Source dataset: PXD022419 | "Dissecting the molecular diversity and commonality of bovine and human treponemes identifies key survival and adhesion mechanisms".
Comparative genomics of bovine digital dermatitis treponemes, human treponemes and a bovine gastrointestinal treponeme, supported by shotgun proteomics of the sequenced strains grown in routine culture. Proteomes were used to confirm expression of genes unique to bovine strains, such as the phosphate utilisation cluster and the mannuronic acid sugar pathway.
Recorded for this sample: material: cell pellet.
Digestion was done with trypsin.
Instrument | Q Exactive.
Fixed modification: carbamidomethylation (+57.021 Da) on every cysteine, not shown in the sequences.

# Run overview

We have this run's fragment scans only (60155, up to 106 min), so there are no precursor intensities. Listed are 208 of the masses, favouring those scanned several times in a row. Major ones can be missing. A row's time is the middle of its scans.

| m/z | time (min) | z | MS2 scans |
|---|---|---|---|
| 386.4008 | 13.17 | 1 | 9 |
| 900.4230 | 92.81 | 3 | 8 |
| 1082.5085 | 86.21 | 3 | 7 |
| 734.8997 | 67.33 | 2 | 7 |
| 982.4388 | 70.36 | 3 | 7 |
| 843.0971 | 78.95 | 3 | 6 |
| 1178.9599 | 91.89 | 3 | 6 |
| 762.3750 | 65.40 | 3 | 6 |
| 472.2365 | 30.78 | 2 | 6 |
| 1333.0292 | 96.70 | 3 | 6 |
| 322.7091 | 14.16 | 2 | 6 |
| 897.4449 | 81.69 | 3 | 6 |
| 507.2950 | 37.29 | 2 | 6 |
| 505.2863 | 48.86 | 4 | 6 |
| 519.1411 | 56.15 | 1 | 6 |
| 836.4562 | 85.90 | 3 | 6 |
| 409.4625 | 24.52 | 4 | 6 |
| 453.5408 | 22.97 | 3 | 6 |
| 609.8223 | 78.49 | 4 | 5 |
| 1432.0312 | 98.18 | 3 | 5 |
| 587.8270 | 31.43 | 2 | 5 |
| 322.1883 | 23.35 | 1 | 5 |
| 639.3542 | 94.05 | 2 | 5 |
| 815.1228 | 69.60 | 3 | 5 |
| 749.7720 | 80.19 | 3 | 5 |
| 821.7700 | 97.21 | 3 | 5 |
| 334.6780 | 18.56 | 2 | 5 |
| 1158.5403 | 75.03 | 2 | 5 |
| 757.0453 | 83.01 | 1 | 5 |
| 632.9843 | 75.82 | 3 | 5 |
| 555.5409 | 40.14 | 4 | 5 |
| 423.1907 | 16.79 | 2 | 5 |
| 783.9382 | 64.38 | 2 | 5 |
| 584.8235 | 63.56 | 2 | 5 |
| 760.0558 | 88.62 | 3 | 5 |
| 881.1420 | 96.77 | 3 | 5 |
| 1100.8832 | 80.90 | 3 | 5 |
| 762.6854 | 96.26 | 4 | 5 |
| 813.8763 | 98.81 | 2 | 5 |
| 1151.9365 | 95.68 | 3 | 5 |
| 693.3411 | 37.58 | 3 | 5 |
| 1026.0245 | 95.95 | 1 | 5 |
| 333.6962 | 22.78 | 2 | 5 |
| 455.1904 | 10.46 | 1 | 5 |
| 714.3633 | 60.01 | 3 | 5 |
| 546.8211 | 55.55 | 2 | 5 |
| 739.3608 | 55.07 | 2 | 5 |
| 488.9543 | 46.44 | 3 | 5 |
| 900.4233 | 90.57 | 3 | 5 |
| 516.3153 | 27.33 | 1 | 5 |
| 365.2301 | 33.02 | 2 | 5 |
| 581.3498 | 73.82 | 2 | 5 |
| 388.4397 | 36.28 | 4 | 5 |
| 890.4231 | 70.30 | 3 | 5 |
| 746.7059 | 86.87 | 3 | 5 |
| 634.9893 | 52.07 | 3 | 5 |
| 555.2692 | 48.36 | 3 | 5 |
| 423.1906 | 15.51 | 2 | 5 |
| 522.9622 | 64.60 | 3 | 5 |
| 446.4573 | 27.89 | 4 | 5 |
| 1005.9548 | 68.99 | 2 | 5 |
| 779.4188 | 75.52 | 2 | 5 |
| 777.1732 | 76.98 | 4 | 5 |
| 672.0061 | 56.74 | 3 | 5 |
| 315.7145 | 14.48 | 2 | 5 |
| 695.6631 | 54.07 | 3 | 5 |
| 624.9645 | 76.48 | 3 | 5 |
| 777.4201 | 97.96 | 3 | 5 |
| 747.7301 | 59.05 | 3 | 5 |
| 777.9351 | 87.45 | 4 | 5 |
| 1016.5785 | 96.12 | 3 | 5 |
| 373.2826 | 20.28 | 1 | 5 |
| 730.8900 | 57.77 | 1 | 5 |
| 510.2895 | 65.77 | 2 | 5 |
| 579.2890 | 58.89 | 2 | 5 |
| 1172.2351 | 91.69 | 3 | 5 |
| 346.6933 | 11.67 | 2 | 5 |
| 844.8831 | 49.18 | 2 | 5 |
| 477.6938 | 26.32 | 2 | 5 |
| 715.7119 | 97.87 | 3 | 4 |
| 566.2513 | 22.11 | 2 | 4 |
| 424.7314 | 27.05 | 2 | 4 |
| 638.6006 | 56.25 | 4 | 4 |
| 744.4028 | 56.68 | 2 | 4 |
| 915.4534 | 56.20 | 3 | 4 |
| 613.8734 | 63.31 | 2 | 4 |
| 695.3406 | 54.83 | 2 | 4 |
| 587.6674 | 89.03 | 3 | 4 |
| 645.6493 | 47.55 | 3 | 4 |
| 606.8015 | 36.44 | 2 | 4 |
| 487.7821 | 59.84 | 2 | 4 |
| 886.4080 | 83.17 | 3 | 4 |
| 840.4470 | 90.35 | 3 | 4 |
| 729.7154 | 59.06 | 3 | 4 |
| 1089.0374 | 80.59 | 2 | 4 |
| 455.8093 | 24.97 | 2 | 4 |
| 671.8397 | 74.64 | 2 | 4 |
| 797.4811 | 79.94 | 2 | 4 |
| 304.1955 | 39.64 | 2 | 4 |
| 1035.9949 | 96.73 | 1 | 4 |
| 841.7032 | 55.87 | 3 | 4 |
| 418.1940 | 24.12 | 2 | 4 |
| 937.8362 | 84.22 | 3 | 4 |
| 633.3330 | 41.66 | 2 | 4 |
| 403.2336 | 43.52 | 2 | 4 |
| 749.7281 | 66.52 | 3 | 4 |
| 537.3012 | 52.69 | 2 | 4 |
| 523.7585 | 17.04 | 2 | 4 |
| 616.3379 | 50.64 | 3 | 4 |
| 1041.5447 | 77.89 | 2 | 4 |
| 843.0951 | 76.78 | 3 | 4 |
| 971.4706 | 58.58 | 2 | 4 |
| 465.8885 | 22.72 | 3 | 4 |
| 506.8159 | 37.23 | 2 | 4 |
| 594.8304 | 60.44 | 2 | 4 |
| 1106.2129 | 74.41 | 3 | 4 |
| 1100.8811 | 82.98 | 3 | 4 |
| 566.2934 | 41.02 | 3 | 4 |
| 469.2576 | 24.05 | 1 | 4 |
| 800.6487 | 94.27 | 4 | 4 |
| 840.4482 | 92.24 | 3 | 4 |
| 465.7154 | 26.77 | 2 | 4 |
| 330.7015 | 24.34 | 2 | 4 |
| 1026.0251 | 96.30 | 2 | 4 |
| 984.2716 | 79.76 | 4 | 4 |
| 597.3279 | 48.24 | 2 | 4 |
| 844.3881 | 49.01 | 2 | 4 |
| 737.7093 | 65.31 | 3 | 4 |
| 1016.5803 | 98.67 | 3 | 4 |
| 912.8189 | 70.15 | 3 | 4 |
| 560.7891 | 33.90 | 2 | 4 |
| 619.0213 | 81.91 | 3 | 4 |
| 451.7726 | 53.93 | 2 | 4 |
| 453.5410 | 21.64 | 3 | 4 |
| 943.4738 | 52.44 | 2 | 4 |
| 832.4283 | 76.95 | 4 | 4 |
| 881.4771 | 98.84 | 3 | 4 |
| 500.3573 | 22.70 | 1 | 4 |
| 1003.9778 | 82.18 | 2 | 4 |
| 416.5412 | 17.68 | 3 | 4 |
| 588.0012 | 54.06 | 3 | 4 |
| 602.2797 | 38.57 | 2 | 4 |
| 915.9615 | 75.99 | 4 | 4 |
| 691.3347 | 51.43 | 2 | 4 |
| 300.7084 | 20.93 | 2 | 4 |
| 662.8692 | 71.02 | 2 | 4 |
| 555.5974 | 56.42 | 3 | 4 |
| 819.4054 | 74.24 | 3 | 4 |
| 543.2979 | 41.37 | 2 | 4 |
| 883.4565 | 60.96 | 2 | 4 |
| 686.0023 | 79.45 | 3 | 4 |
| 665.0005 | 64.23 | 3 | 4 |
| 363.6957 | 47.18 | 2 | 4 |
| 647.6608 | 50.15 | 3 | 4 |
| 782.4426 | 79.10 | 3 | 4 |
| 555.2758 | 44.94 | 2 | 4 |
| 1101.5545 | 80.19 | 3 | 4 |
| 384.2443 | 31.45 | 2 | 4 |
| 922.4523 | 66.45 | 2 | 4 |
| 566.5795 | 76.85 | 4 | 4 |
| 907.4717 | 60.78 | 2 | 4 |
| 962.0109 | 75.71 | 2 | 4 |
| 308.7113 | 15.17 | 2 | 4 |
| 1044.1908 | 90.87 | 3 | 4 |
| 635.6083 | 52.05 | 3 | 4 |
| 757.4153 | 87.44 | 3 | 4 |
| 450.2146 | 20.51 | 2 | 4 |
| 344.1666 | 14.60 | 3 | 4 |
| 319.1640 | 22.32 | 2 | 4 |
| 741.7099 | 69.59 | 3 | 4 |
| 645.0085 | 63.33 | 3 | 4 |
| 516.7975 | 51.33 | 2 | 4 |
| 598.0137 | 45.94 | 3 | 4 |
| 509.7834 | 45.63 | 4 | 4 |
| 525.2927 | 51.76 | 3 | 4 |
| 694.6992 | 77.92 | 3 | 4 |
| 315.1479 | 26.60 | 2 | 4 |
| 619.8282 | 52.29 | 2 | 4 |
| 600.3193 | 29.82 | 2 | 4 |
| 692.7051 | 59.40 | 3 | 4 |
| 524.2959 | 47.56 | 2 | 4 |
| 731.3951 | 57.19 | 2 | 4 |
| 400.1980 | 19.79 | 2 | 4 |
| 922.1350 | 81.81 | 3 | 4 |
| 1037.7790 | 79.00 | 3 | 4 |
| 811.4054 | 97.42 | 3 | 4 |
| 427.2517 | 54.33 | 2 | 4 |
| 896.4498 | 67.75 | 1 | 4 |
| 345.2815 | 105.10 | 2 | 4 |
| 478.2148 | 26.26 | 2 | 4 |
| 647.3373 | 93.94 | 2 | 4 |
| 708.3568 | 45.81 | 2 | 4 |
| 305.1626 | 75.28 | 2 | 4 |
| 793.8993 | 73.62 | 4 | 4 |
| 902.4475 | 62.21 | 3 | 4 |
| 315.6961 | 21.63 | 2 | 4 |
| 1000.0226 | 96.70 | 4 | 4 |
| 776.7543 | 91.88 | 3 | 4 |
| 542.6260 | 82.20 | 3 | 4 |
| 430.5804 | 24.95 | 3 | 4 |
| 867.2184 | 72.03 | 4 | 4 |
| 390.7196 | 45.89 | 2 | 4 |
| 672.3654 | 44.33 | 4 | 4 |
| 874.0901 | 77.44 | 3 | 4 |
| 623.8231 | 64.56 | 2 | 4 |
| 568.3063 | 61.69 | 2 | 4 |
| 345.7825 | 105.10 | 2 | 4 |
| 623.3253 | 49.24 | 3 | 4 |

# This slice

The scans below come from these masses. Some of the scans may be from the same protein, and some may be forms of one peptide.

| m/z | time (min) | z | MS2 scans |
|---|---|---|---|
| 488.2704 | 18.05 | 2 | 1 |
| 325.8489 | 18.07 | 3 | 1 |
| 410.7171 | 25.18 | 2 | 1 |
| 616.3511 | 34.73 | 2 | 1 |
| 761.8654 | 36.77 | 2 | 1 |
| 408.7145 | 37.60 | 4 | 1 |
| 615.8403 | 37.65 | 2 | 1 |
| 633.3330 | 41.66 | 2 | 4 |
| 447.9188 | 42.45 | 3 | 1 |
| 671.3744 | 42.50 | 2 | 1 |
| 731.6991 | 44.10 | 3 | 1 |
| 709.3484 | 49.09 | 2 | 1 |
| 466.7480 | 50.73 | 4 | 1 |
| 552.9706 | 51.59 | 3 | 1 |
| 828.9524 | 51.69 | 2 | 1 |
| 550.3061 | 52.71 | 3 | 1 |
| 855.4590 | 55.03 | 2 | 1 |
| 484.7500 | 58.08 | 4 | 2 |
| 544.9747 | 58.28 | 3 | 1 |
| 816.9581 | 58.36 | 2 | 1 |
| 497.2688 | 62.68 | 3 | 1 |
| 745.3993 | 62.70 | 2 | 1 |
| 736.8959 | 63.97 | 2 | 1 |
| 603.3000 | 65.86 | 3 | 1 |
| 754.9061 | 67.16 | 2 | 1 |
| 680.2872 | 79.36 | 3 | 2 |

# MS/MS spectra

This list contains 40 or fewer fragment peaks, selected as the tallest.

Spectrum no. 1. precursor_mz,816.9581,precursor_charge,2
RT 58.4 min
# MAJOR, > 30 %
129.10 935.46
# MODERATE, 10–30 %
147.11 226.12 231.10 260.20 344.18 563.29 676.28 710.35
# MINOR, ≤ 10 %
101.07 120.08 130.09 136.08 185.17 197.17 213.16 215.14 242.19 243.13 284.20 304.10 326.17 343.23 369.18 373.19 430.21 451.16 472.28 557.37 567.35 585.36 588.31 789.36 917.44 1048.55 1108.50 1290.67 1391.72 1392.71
Fragment ions:
- 147.11: y1
- 260.20: y2
- 563.29: y5
- 710.35: y6
- 935.46: y8
- 1048.55: y9
- 1290.67: y11
- 1391.72: y12
- 242.19: b2
- 343.23: b3
- 472.28: b4
- 585.36: b5
- 129.10: y1-18
- 130.09: y1-17
- 567.35: b5-18
- 557.37: a5
- 304.10: GMD internal
- 326.17: TEL-18 internal
- 344.18: TEL internal
- 373.19: PQF internal
- 430.21: PQFG internal
- 451.16: FGMD internal
- 676.28: PQFGMD internal
- 101.07: Imm-Q
- 120.08: Imm-F
Proposed sequence: IKTELLPQFGMDLK, 99%
From: glycerophosphodiester phosphodiesterase (glpQ, A0A0B7GSJ1, Treponema phagedenis)

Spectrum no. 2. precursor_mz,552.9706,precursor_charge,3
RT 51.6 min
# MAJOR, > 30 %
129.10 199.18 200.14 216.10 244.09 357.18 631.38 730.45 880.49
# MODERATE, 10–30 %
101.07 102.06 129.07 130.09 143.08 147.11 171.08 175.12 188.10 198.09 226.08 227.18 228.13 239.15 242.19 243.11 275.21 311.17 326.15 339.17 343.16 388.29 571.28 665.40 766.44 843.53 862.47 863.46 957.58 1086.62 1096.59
Fragment ions:
- 147.11: y1
- 275.21: y2
- 388.29: y3
- 631.38: y5
- 730.45: y6
- 843.53: y7
- 957.58: y8
- 1086.62: y9
- 216.10: b2
- 571.28: b5
- 129.10: y1-18
- 130.09: y1-17
- 198.09: b2-18
- 326.15: b3-18
- 188.10: a2
- 339.17: NIE-18 internal
- 343.16: VNE internal
- 357.18: NIE internal
- 101.07: Imm-Q
- 102.06: Imm-E
Proposed sequence: NTQNIENLVNELKK, 99%
From: HAMP domain-containing protein (FUT82_05875, A0AAE6M7A9, Treponema phagedenis)

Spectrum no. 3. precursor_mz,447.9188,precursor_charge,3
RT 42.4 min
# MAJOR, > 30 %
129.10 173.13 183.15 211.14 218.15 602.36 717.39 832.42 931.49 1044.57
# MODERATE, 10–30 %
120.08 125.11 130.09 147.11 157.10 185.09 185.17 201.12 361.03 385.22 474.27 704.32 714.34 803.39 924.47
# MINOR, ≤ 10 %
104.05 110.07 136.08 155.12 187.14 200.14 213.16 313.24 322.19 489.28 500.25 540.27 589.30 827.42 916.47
Fragment ions:
- 147.11: y1
- 218.15: y2
- 489.28: y4
- 602.36: y5
- 717.39: y6
- 832.42: y7
- 931.49: y8
- 1044.57: y9
- 201.12: b2
- 129.10: y1-18
- 130.09: y1-17
- 200.14: y2-18
- 173.13: a2
- 157.10: SP-28 internal
- 183.15: PL-28 internal
- 185.09: SP internal
- 185.17: LV-28 internal
- 211.14: PL internal
- 213.16: LV internal
- 385.22: DIR internal
- 500.25: DDIR internal
- 540.27: PLVDD internal
Proposed sequence: LSPLVDDIRDAK, 99%
From: glycerophosphodiester phosphodiesterase (glpQ, A0A0B7GSJ1, Treponema phagedenis)

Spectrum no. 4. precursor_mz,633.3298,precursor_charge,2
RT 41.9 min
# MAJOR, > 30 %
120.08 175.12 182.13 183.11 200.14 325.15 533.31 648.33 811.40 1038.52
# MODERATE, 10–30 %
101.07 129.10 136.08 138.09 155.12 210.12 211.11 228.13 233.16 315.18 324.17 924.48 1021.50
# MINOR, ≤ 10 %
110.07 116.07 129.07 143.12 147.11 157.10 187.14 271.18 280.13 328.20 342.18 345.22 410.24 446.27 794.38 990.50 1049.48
Fragment ions:
- 175.12: y1
- 345.22: y3
- 446.27: y4
- 533.31: y5
- 648.33: y6
- 811.40: y7
- 924.48: y8
- 1038.52: y9
- 228.13: b2
- 342.18: b3
- 271.18: y2-17
- 328.20: y3-17
- 1021.50: y9-17
- 210.12: b2-18
- 211.11: b2-17
- 324.17: b3-18
- 325.15: b3-17
- 101.07: a1
- 200.14: a2
- 136.08: Imm-Y
Proposed sequence: QVNLYDSTGIR, 99%
From: HAMP domain-containing protein (FUT82_05875, A0AAE6M7A9, Treponema phagedenis)

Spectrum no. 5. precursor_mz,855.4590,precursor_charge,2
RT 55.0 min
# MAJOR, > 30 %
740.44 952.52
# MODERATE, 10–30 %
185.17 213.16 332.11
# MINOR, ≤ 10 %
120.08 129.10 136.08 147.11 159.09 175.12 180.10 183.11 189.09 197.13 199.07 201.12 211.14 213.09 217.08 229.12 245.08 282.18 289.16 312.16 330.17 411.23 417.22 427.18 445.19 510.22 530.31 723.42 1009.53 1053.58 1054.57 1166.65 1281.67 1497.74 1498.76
Fragment ions:
- 175.12: y1
- 289.16: y2
- 417.22: y3
- 530.31: y4
- 740.44: y6
- 952.52: y8
- 1166.65: y10
- 1281.67: y11
- 213.16: b2
- 723.42: y6-17
- 282.18: b3-18
- 411.23: b4-18
- 185.17: a2
- 183.11: LS-18 internal
- 189.09: SE-28 internal
- 199.07: SE-18 internal
- 201.12: LS internal
- 211.14: PI internal
- 213.09: PD internal
- 217.08: SE internal
- 229.12: DL internal
- 245.08: ED internal
- 312.16: LSE-18 internal
- 330.17: LSE internal
- 332.11: SED internal
- 445.19: LSED internal
Proposed sequence: VLSEDLTPDPILQNR, 99%
From: YibE/F family protein (FUT82_02795, A0AAE6ITK1, Treponema phagedenis)

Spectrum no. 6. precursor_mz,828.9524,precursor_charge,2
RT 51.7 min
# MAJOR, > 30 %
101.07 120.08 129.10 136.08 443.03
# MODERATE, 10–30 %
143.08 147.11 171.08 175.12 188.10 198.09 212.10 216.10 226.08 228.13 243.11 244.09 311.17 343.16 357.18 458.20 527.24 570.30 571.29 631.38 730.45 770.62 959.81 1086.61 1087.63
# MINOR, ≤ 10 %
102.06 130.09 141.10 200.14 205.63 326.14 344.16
The same neutral mass as scan 2, in a different charge state and at about the same time. Recurring here: that scan's b2, b5, y1, y5, y6 and y9.
Fragment ions:
- 147.11: y1
- 631.38: y5
- 730.45: y6
- 1086.61: y9
- 216.10: b2
- 344.16: b3
- 458.20: b4
- 571.29: b5
- 129.10: y1-18
- 130.09: y1-17
- 198.09: b2-18
- 326.14: b3-18
- 188.10: a2
- 343.16: VNE internal
- 357.18: NIE internal
- 101.07: Imm-Q
- 102.06: Imm-E
Proposed sequence: NTQNIENLVNELKK, 99%
From: HAMP domain-containing protein (FUT82_05875, A0AAE6M7A9, Treponema phagedenis)

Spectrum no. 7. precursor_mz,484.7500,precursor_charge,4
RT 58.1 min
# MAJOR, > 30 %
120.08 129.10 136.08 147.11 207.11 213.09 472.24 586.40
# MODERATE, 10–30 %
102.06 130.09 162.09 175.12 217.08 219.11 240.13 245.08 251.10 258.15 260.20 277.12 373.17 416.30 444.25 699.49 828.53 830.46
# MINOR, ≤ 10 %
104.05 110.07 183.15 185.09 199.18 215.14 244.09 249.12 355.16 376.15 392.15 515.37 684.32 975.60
Fragment ions:
- 147.11: y1
- 260.20: y2
- 830.46: y7
- 258.15: b2
- 373.17: b3
- 472.24: b4
- 684.32: b6
- 129.10: y1-18
- 130.09: y1-17
- 240.13: b2-18
- 355.16: b3-18
- 444.25: a4
- 376.15: PDY internal
- 102.06: Imm-E
- 104.05: Imm-M
- 136.08: Imm-Y
Proposed sequence: KEDVPDYMKDVNELLK, 90%
From: glycerophosphodiester phosphodiesterase (glpQ, A0A0B7GSJ1, Treponema phagedenis)
Probable second peptide in the scan: SFDEFEIAVLKR [z=3] - y1 175.12, y3 416.30, y4 515.37, y5 586.40, y6 699.49, y7 828.53, y8 975.60

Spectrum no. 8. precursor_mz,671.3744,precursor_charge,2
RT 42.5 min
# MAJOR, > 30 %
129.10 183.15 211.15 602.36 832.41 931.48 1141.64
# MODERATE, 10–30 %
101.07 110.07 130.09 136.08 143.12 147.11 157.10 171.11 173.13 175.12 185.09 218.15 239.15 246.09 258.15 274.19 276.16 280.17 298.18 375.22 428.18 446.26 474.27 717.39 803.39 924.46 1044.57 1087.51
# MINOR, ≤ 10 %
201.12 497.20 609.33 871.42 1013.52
Same neutral mass as scan 3, in a different charge state and at about the same time. The peaks in common include that scan's b2, y1, y2, y5, y6, y7, y8 and y9.
Fragment ions:
- 147.11: y1
- 218.15: y2
- 602.36: y5
- 717.39: y6
- 832.41: y7
- 931.48: y8
- 1044.57: y9
- 1141.64: y10
- 201.12: b2
- 298.18: b3
- 129.10: y1-18
- 130.09: y1-17
- 280.17: b3-18
- 173.13: a2
- 183.15: PL-28 internal
- 185.09: SP internal
- 211.15: PL internal
Proposed sequence: LSPLVDDIRDAK, 99%
From: glycerophosphodiester phosphodiesterase (glpQ, A0A0B7GSJ1, Treponema phagedenis)
Probable second peptide in the scan: GVPSQDFYAVEK [z=2] - b2 157.10, y2 276.16, y3 375.22, y4 446.26, y5 609.33, y7 871.42

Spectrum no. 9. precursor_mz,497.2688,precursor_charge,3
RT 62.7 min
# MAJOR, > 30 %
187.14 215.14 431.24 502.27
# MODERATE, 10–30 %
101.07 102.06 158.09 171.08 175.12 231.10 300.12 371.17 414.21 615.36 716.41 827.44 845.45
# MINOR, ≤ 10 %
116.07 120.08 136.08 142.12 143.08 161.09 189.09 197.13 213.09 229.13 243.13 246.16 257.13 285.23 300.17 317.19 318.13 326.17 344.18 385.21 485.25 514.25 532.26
Fragment ions:
- 175.12: y1
- 246.16: y2
- 317.19: y3
- 431.24: y4
- 502.27: y5
- 615.36: y6
- 716.41: y7
- 845.45: y8
- 215.14: b2
- 532.26: b5
- 158.09: y1-17
- 229.13: y2-17
- 300.17: y3-17
- 414.21: y4-17
- 485.25: y5-17
- 827.44: y8-18
- 197.13: b2-18
- 385.21: b4-18
- 514.25: b5-18
- 187.14: a2
- 143.08: AA internal
- 161.09: ST-28 internal
- 171.08: ST-18 internal
- 189.09: ST internal
- 213.09: TE-18 internal
- 231.10: TE internal
- 243.13: EI internal
- 257.13: ANA internal
- 300.12: STE-18 internal
- 318.13: STE internal
- 326.17: TEI-18 internal
- 344.18: TEI internal
- 102.06: Imm-E
Proposed sequence: TLSTEIETLANAAR, 99%
From: HAMP domain-containing protein (FUT82_05875, A0AAE6M7A9, Treponema phagedenis)

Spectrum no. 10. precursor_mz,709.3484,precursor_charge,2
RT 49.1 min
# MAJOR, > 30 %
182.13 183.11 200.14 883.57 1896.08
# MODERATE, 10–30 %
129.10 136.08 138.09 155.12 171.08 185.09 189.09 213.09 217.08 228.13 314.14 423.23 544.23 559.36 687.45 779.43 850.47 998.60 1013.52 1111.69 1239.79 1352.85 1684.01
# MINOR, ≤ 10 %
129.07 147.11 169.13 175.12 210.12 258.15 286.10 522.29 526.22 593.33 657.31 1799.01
Fragment ions:
- 147.11: y1
- 423.23: y3
- 522.29: y4
- 593.33: y5
- 779.43: y7
- 850.47: y8
- 1013.52: y9
- 217.08: b2
- 129.10: y1-18
- 258.15: y2-18
- 286.10: b3-18
- 189.09: a2
- 136.08: Imm-Y
Proposed sequence: TDSTYASVAVFEK, 99%
From: HAMP domain-containing protein (FUT82_05875, A0AAE6M7A9, Treponema phagedenis)
Probable second peptide in the scan: QVPDTTEIKLDPVKGTLIR [z=3] - y1 175.12, b2 228.13, y5 559.36, y6 687.45, y8 883.57, y9 998.60, y10 1111.69, y11 1239.79, y15 1684.01, y17 1896.08

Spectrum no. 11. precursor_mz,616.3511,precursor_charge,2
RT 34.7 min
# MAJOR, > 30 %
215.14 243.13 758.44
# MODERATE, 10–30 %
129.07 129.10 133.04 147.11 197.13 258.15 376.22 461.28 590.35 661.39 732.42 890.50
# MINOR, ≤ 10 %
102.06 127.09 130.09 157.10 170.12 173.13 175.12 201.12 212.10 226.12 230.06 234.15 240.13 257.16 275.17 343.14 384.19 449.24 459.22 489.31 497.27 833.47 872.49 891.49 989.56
Fragment ions:
- 147.11: y1
- 275.17: y2
- 376.22: y3
- 489.31: y4
- 590.35: y5
- 661.39: y6
- 732.42: y7
- 833.47: y8
- 890.50: y9
- 989.56: y10
- 243.13: b2
- 129.10: y1-18
- 130.09: y1-17
- 257.16: y2-18
- 258.15: y2-17
- 872.49: y9-18
- 102.06: a1
- 215.14: a2
- 157.10: VG internal
Proposed sequence: EIVGTAATITQK, 99%
From: HAMP domain-containing protein (FUT82_05875, A0AAE6M7A9, Treponema phagedenis)

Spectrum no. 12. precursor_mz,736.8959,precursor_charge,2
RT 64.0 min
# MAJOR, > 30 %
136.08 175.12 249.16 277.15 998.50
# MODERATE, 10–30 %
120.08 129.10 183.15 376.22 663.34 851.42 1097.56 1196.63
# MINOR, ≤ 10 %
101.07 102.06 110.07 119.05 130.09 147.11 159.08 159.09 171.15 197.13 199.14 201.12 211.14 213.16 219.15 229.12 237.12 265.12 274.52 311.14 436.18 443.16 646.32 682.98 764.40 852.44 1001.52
Fragment ions:
- 175.12: y1
- 663.34: y5
- 764.40: y6
- 851.42: y7
- 998.50: y8
- 1097.56: y9
- 1196.63: y10
- 277.15: b2
- 376.22: b3
- 436.18: y3-17
- 646.32: y5-17
- 249.16: a2
- 171.15: VV-28 internal
- 183.15: PI-28 internal
- 199.14: VV internal
- 211.14: PI internal
- 213.16: LV internal
- 120.08: Imm-F
- 136.08: Imm-Y
Proposed sequence: YLVVFSTPIYDR, 99%
From: HAMP domain-containing protein (FUT82_05875, A0AAE6M7A9, Treponema phagedenis)

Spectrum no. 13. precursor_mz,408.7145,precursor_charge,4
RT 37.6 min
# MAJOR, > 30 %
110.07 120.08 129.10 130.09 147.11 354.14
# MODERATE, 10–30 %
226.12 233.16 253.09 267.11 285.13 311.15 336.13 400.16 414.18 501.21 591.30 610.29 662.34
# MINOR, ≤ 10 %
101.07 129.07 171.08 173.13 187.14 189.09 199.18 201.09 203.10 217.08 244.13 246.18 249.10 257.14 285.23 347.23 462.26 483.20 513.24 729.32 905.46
Fragment ions:
- 147.11: y1
- 246.18: y2
- 347.23: y3
- 462.26: y4
- 591.30: y5
- 662.34: y6
- 905.46: y8
- 129.10: y1-18
- 130.09: y1-17
- 187.14: a2
- 189.09: TD-28 internal
- 201.09: AE internal
- 217.08: TD internal
- 244.13: DK internal
- 253.09: DH internal
- 257.14: HF-28 internal
- 285.13: HF internal
- 336.13: TDH-18 internal
- 354.14: TDH internal
- 400.16: DHF internal
- 501.21: TDHF internal
- 513.24: DHFI internal
- 110.07: Imm-H
- 120.08: Imm-F
Proposed sequence: ITDHFIDKAEDTVK, 99%
From: HAMP domain-containing protein (FUT82_05875, A0AAE6M7A9, Treponema phagedenis)

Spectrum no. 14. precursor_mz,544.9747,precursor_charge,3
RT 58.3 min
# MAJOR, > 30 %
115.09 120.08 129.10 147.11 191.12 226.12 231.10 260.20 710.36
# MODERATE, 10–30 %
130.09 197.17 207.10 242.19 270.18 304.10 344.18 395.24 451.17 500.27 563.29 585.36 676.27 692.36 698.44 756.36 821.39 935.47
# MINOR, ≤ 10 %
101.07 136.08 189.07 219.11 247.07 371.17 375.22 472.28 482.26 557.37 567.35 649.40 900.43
Same neutral mass as scan 1, at another charge and at about the same time. The peaks in common include scan 1's b2, b4, b5, y1, y2, y5, y6 and y8.
Fragment ions:
- 147.11: y1
- 260.20: y2
- 375.22: y3
- 563.29: y5
- 710.36: y6
- 935.47: y8
- 242.19: b2
- 472.28: b4
- 585.36: b5
- 698.44: b6
- 129.10: y1-18
- 130.09: y1-17
- 821.39: y7-17
- 567.35: b5-18
- 557.37: a5
- 189.07: GM internal
- 226.12: PQ internal
- 231.10: TE internal
- 247.07: MD internal
- 304.10: GMD internal
- 344.18: TEL internal
- 451.17: FGMD internal
- 101.07: Imm-Q
- 120.08: Imm-F
Proposed sequence: IKTELLPQFGMDLK, 99%
From: glycerophosphodiester phosphodiesterase (glpQ, A0A0B7GSJ1, Treponema phagedenis)

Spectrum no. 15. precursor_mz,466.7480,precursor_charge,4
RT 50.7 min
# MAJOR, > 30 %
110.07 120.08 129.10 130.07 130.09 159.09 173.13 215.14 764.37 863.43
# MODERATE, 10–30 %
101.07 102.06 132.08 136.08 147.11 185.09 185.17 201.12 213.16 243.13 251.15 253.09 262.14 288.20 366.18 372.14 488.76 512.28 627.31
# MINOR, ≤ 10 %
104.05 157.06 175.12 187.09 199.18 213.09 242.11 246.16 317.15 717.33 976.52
Fragment ions:
- 147.11: y1
- 262.14: y2
- 512.28: y4
- 627.31: y5
- 764.37: y6
- 863.43: y7
- 976.52: y8
- 488.76: y8(2+)
- 243.13: b2
- 129.10: y1-18
- 130.09: y1-17
- 215.14: a2
- 173.13: TV-28 internal
- 185.17: VI-28 internal
- 201.12: TV internal
- 213.16: VI internal
- 251.15: HL internal
- 253.09: HD internal
- 366.18: DHL internal
- 102.06: Imm-E
- 110.07: Imm-H
- 159.09: Imm-W
Proposed sequence: LETTGWTVIVHDHLDK, 99%
From: HAMP domain-containing protein (FUT82_05875, A0AAE6M7A9, Treponema phagedenis)

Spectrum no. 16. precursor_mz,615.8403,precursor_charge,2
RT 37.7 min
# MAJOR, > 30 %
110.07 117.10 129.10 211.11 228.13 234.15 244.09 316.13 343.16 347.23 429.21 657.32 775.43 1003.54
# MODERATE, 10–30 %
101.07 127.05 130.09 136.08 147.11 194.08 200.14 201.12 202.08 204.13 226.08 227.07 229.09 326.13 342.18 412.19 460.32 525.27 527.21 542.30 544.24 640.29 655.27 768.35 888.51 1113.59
Fragment ions:
- 147.11: y1
- 234.15: y2
- 347.23: y3
- 460.32: y4
- 775.43: y7
- 888.51: y8
- 1003.54: y9
- 228.13: b2
- 343.16: b3
- 657.32: b6
- 129.10: y1-18
- 130.09: y1-17
- 1113.59: y10-18
- 211.11: b2-17
- 326.13: b3-17
- 525.27: b5-18
- 640.29: b6-17
- 200.14: a2
- 201.12: IS internal
- 202.08: SN internal
- 229.09: NN internal
- 244.09: QD internal
- 316.13: SNN internal
- 342.18: NNL internal
- 429.21: ISNN internal
- 101.07: Imm-Q
Proposed sequence: VQDISNNLISK, 99%
From: HAMP domain-containing protein (FUT82_05875, A0AAE6M7A9, Treponema phagedenis)

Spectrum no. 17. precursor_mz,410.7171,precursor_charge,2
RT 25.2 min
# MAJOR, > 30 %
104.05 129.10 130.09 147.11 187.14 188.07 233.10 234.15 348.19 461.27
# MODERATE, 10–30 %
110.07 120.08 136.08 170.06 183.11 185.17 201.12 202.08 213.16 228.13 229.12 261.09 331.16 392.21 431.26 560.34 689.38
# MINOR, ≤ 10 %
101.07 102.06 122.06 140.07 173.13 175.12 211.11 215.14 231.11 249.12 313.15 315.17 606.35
Fragment ions:
- 147.11: y1
- 234.15: y2
- 348.19: y3
- 461.27: y4
- 560.34: y5
- 689.38: y6
- 261.09: b2
- 129.10: y1-18
- 130.09: y1-17
- 331.16: y3-17
- 233.10: a2
- 185.17: VL-28 internal
- 201.12: EV-28 internal
- 202.08: NS internal
- 211.11: EV-18 internal
- 213.16: VL internal
- 228.13: LN internal
- 229.12: EV internal
- 315.17: LNS internal
- 102.06: Imm-E
- 104.05: Imm-M
Proposed sequence: MEVLNSK, 99%
From: HAMP domain-containing protein (FUT82_05875, A0AAE6M7A9, Treponema phagedenis)

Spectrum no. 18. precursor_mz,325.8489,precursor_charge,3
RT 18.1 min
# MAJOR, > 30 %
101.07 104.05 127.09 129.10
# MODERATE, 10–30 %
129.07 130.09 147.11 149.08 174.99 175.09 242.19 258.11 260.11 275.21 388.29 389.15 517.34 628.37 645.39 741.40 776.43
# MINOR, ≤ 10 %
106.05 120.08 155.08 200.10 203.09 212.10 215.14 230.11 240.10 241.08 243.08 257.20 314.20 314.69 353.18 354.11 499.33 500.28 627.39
Fragment ions:
- 147.11: y1
- 275.21: y2
- 388.29: y3
- 517.34: y4
- 645.39: y5
- 776.43: y6
- 129.07: b2
- 200.10: b3
- 129.10: y1-18
- 130.09: y1-17
- 257.20: y2-18
- 627.39: y5-18
- 628.37: y5-17
- 314.20: y5-18(2+)
- 314.69: y5-17(2+)
- 175.09: AM-28 internal
- 203.09: AM internal
- 230.11: QE-28 internal
- 240.10: QE-18 internal
- 242.19: IK internal
- 258.11: QE internal
- 260.11: MQ internal
- 389.15: MQE internal
- 104.05: Imm-M
Proposed sequence: AGAMQEIKK, 99%
From: glycerophosphodiester phosphodiesterase (glpQ, A0A0B7GSJ1, Treponema phagedenis)

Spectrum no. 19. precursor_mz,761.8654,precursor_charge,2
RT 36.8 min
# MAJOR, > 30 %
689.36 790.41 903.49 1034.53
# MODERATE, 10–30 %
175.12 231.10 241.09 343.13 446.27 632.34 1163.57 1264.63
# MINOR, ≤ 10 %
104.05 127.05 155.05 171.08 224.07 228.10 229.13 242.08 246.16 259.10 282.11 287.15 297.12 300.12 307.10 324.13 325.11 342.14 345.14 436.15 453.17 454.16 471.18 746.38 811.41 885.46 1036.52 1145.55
Fragment ions:
- 175.12: y1
- 246.16: y2
- 446.27: y4
- 632.34: y6
- 689.36: y7
- 790.41: y8
- 903.49: y9
- 1034.53: y10
- 1163.57: y11
- 1264.63: y12
- 259.10: b3
- 229.13: y2-17
- 1145.55: y11-18
- 155.05: b2-17
- 241.09: b3-18
- 242.08: b3-17
- 342.14: b4-18
- 343.13: b4-17
- 471.18: b5-18
- 231.10: TE internal
- 345.14: TGGE internal
- 104.05: Imm-M
Proposed sequence: NGSTEMLTGGETVAR, 99%
From: HAMP domain-containing protein (FUT82_05875, A0AAE6M7A9, Treponema phagedenis)

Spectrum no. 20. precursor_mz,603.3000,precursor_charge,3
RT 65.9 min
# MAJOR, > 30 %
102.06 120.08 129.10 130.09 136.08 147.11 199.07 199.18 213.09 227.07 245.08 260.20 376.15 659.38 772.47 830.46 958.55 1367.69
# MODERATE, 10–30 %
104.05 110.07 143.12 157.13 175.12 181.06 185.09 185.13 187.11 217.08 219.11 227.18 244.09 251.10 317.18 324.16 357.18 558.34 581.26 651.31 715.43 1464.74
Compared with scan 7, this peptide measures about 128.09 Da lighter. Shared peaks include that scan's y1, y2 and y7. Moved by the same mass: that scan's b3 to 245.08 (b2 here).
Fragment ions:
- 147.11: y1
- 260.20: y2
- 715.43: y6
- 830.46: y7
- 958.55: y8
- 1367.69: y11
- 1464.74: y12
- 245.08: b2
- 129.10: y1-18
- 130.09: y1-17
- 227.07: b2-18
- 102.06: a1
- 217.08: a2
- 185.09: PD-28 internal
- 199.18: LL-28 internal
- 213.09: PD internal
- 227.18: LL internal
- 244.09: NE internal
- 357.18: NEL internal
- 376.15: PDY internal
- 104.05: Imm-M
- 136.08: Imm-Y
Proposed sequence: EDVPDYMKDVNELLK, 99%
From: glycerophosphodiester phosphodiesterase (glpQ, A0A0B7GSJ1, Treponema phagedenis)

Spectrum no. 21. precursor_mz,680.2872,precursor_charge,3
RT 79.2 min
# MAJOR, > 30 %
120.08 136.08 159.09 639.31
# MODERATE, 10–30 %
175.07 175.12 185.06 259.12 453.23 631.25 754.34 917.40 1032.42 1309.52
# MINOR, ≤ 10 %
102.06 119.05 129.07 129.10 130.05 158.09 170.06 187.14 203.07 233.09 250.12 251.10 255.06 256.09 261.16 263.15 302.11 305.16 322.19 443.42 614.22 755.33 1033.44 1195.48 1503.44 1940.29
Fragment ions:
- 175.12: y1
- 322.19: y2
- 453.23: y3
- 639.31: y4
- 754.34: y5
- 917.40: y6
- 1032.42: y7
- 1195.48: y8
- 1309.52: y9
- 203.07: b2
- 631.25: b6
- 158.09: y1-17
- 305.16: y2-17
- 185.06: b2-18
- 256.09: b3-18
- 614.22: b6-17
- 175.07: a2
- 129.07: AG internal
- 302.11: DW internal
- 120.08: Imm-F
- 136.08: Imm-Y
- 159.09: Imm-W
Proposed sequence: DSAGNWVNYDYDWMFR, 99%
From: glycerophosphodiester phosphodiesterase (glpQ, A0A0B7GSJ1, Treponema phagedenis)

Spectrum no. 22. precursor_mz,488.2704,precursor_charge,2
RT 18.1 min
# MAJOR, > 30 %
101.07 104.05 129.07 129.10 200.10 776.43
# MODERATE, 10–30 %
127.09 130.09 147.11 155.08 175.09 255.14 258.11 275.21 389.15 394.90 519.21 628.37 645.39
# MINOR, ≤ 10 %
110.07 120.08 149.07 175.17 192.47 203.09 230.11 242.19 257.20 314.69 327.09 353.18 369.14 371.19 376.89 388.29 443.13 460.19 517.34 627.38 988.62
Same neutral mass as scan 18, in a different charge state and at about the same time. The peaks in common include that scan's b2, b3, y1, y2, y3, y4, y5 and y6.
Fragment ions:
- 147.11: y1
- 275.21: y2
- 388.29: y3
- 517.34: y4
- 645.39: y5
- 776.43: y6
- 129.07: b2
- 200.10: b3
- 129.10: y1-18
- 130.09: y1-17
- 257.20: y2-18
- 627.38: y5-18
- 628.37: y5-17
- 314.69: y5-17(2+)
- 101.07: a2
- 175.09: AM-28 internal
- 203.09: AM internal
- 230.11: QE-28 internal
- 242.19: IK internal
- 258.11: QE internal
- 353.18: QEI-18 internal
- 371.19: QEI internal
- 389.15: MQE internal
- 460.19: AMQE internal
- 104.05: Imm-M
Proposed sequence: AGAMQEIKK, 99%
From: glycerophosphodiester phosphodiesterase (glpQ, A0A0B7GSJ1, Treponema phagedenis)

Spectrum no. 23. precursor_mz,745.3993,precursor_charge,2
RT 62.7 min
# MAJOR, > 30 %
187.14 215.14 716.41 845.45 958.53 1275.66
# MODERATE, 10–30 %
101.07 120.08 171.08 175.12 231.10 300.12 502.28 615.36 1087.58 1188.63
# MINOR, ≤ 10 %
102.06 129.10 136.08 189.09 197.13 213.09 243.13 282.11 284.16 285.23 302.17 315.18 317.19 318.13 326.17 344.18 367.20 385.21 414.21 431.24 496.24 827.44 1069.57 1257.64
Same neutral mass as scan 9, at another charge and at about the same time. Shared peaks include that scan's b2, y1, y3, y4, y5, y6, y7 and y8.
Fragment ions:
- 175.12: y1
- 317.19: y3
- 431.24: y4
- 502.28: y5
- 615.36: y6
- 716.41: y7
- 845.45: y8
- 958.53: y9
- 1087.58: y10
- 1188.63: y11
- 1275.66: y12
- 215.14: b2
- 302.17: b3
- 414.21: y4-17
- 827.44: y8-18
- 1069.57: y10-18
- 197.13: b2-18
- 284.16: b3-18
- 385.21: b4-18
- 187.14: a2
- 171.08: ST-18 internal
- 189.09: ST internal
- 213.09: TE-18 internal
- 231.10: TE internal
- 243.13: EI internal
- 300.12: STE-18 internal
- 318.13: STE internal
- 326.17: TEI-18 internal
- 344.18: TEI internal
- 102.06: Imm-E
Proposed sequence: TLSTEIETLANAAR, 99%
From: HAMP domain-containing protein (FUT82_05875, A0AAE6M7A9, Treponema phagedenis)

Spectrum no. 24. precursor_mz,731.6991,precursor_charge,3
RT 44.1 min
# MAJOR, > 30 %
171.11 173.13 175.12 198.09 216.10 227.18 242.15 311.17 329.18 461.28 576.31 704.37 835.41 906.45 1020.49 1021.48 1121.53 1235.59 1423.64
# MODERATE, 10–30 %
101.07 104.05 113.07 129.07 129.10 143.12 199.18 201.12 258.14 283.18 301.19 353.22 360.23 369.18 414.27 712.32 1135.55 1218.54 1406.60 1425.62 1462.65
Fragment ions:
- 175.12: y1
- 360.23: y3
- 461.28: y4
- 576.31: y5
- 704.37: y6
- 835.41: y7
- 906.45: y8
- 1020.49: y9
- 1121.53: y10
- 1235.59: y11
- 1423.64: y13
- 712.32: y13(2+)
- 171.11: b2
- 242.15: b3
- 329.18: b4
- 1218.54: y11-17
- 1406.60: y13-17
- 311.17: b4-18
- 143.12: a2
- 301.19: a4
- 129.07: GA internal
- 173.13: SI-28 internal
- 198.09: QS-18 internal
- 201.12: SI internal
- 216.10: QS internal
- 258.14: SIG internal
- 101.07: Imm-Q
- 104.05: Imm-M
Proposed sequence: IGASIQSIGMNTNAMQDTGKR, 99%
From: HAMP domain-containing protein (FUT82_05875, A0AAE6M7A9, Treponema phagedenis)

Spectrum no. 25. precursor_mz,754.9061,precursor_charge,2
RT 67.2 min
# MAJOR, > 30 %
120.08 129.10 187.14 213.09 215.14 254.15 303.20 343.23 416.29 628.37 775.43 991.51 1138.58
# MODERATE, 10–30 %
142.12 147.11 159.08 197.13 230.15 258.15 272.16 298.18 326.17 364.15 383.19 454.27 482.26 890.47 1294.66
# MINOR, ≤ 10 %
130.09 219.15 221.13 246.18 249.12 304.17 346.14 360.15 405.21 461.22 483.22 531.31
Fragment ions:
- 147.11: y1
- 246.18: y2
- 303.20: y3
- 416.29: y4
- 531.31: y5
- 628.37: y6
- 775.43: y7
- 890.47: y8
- 991.51: y9
- 1138.58: y10
- 1294.66: y12
- 215.14: b2
- 272.16: b3
- 129.10: y1-18
- 130.09: y1-17
- 197.13: b2-18
- 254.15: b3-18
- 187.14: a2
- 159.08: TG internal
- 213.09: PD internal
- 221.13: FT-28 internal
- 249.12: FT internal
- 258.15: TGV internal
- 304.17: GVF internal
- 326.17: PDI internal
- 346.14: FTD-18 internal
- 360.15: DFP internal
- 364.15: FTD internal
- 383.19: PDIG internal
- 405.21: TGVF internal
- 482.26: PDIGV internal
- 120.08: Imm-F
Proposed sequence: ITGVFTDFPDIGVK, 99%
From: glycerophosphodiester phosphodiesterase (glpQ, A0A0B7GSJ1, Treponema phagedenis)

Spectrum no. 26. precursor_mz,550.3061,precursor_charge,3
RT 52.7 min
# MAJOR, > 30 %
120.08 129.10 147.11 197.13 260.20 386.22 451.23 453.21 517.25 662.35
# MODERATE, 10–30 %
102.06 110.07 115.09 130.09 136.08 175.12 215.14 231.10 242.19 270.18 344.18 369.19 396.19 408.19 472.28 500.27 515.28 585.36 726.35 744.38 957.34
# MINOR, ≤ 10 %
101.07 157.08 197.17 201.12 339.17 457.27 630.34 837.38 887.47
Relative to scan 14, the neutral mass is about 15.99 Da heavier. Recurring here: that scan's b2, b4, b5, y1 and y2. Shifted by that mass: that scan's y6 to 726.35.
Fragment ions:
- 147.11: y1
- 260.20: y2
- 726.35: y6
- 242.19: b2
- 472.28: b4
- 585.36: b5
- 129.10: y1-18
- 130.09: y1-17
- 515.28: y5-64
- 662.35: y6-64
- 837.38: y7-17
- 344.18: TEL internal
- 457.27: TELL internal
- 101.07: Imm-Q
- 102.06: Imm-E
- 120.08: Imm-F
Proposed sequence: IKTELLPQFGM(ox)DLK, 90%
From: glycerophosphodiester phosphodiesterase (glpQ, A0A0B7GSJ1, Treponema phagedenis)

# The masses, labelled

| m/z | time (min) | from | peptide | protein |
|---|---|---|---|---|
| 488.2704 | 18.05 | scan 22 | AGAMQEIKK | glpQ |
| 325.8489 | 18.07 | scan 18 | AGAMQEIKK | glpQ |
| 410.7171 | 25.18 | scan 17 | MEVLNSK | HAMP domain-containing protein (A0AAE6M7A9) |
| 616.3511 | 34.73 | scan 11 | EIVGTAATITQK | HAMP domain-containing protein (A0AAE6M7A9) |
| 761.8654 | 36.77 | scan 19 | NGSTEMLTGGETVAR | HAMP domain-containing protein (A0AAE6M7A9) |
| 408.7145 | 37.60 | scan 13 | ITDHFIDKAEDTVK | HAMP domain-containing protein (A0AAE6M7A9) |
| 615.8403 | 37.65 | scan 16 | VQDISNNLISK | HAMP domain-containing protein (A0AAE6M7A9) |
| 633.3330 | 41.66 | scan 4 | QVNLYDSTGIR | HAMP domain-containing protein (A0AAE6M7A9) |
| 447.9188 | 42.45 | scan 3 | LSPLVDDIRDAK | glpQ |
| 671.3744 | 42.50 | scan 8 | LSPLVDDIRDAK | glpQ |
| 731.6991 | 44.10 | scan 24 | IGASIQSIGMNTNAMQDTGKR | HAMP domain-containing protein (A0AAE6M7A9) |
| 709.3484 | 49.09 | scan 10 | TDSTYASVAVFEK | HAMP domain-containing protein (A0AAE6M7A9) |
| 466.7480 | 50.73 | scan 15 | LETTGWTVIVHDHLDK | HAMP domain-containing protein (A0AAE6M7A9) |
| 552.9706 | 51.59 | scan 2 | NTQNIENLVNELKK | HAMP domain-containing protein (A0AAE6M7A9) |
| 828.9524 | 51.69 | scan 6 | NTQNIENLVNELKK | HAMP domain-containing protein (A0AAE6M7A9) |
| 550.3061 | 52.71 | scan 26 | IKTELLPQFGM(ox)DLK | glpQ |
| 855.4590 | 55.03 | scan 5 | VLSEDLTPDPILQNR | YibE/F family protein (A0AAE6ITK1) |
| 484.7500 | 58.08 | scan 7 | KEDVPDYMKDVNELLK | glpQ |
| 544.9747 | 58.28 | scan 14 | IKTELLPQFGMDLK | glpQ |
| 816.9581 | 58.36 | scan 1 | IKTELLPQFGMDLK | glpQ |
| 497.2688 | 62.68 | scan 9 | TLSTEIETLANAAR | HAMP domain-containing protein (A0AAE6M7A9) |
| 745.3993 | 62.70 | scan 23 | TLSTEIETLANAAR | HAMP domain-containing protein (A0AAE6M7A9) |
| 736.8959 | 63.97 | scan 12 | YLVVFSTPIYDR | HAMP domain-containing protein (A0AAE6M7A9) |
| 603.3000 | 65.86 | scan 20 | EDVPDYMKDVNELLK | glpQ |
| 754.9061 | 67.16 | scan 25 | ITGVFTDFPDIGVK | glpQ |
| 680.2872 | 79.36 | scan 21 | DSAGNWVNYDYDWMFR | glpQ |

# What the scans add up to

- Scans 1, 3, 7, 8, 14, 18, 20, 21, 22, 25 and 26: 7 peptides of glycerophosphodiester phosphodiesterase (glpQ, A0A0B7GSJ1, Treponema phagedenis). These scans cover residues 213-226, 243-267, 292-303, 313-328 and 336-349 of its 357 residues.
- Scans 2, 4, 6, 9, 10, 11, 12, 13, 15, 16, 17, 19, 23 and 24: 12 peptides of HAMP domain-containing protein (FUT82_05875, A0AAE6M7A9, Treponema phagedenis). These scans cover residues 52-65, 98-104, 113-123, 161-172, 235-247, 274-289, 370-390, 491-502, 572-585, 601-611, 638-652 and 692-705 of its 708 residues.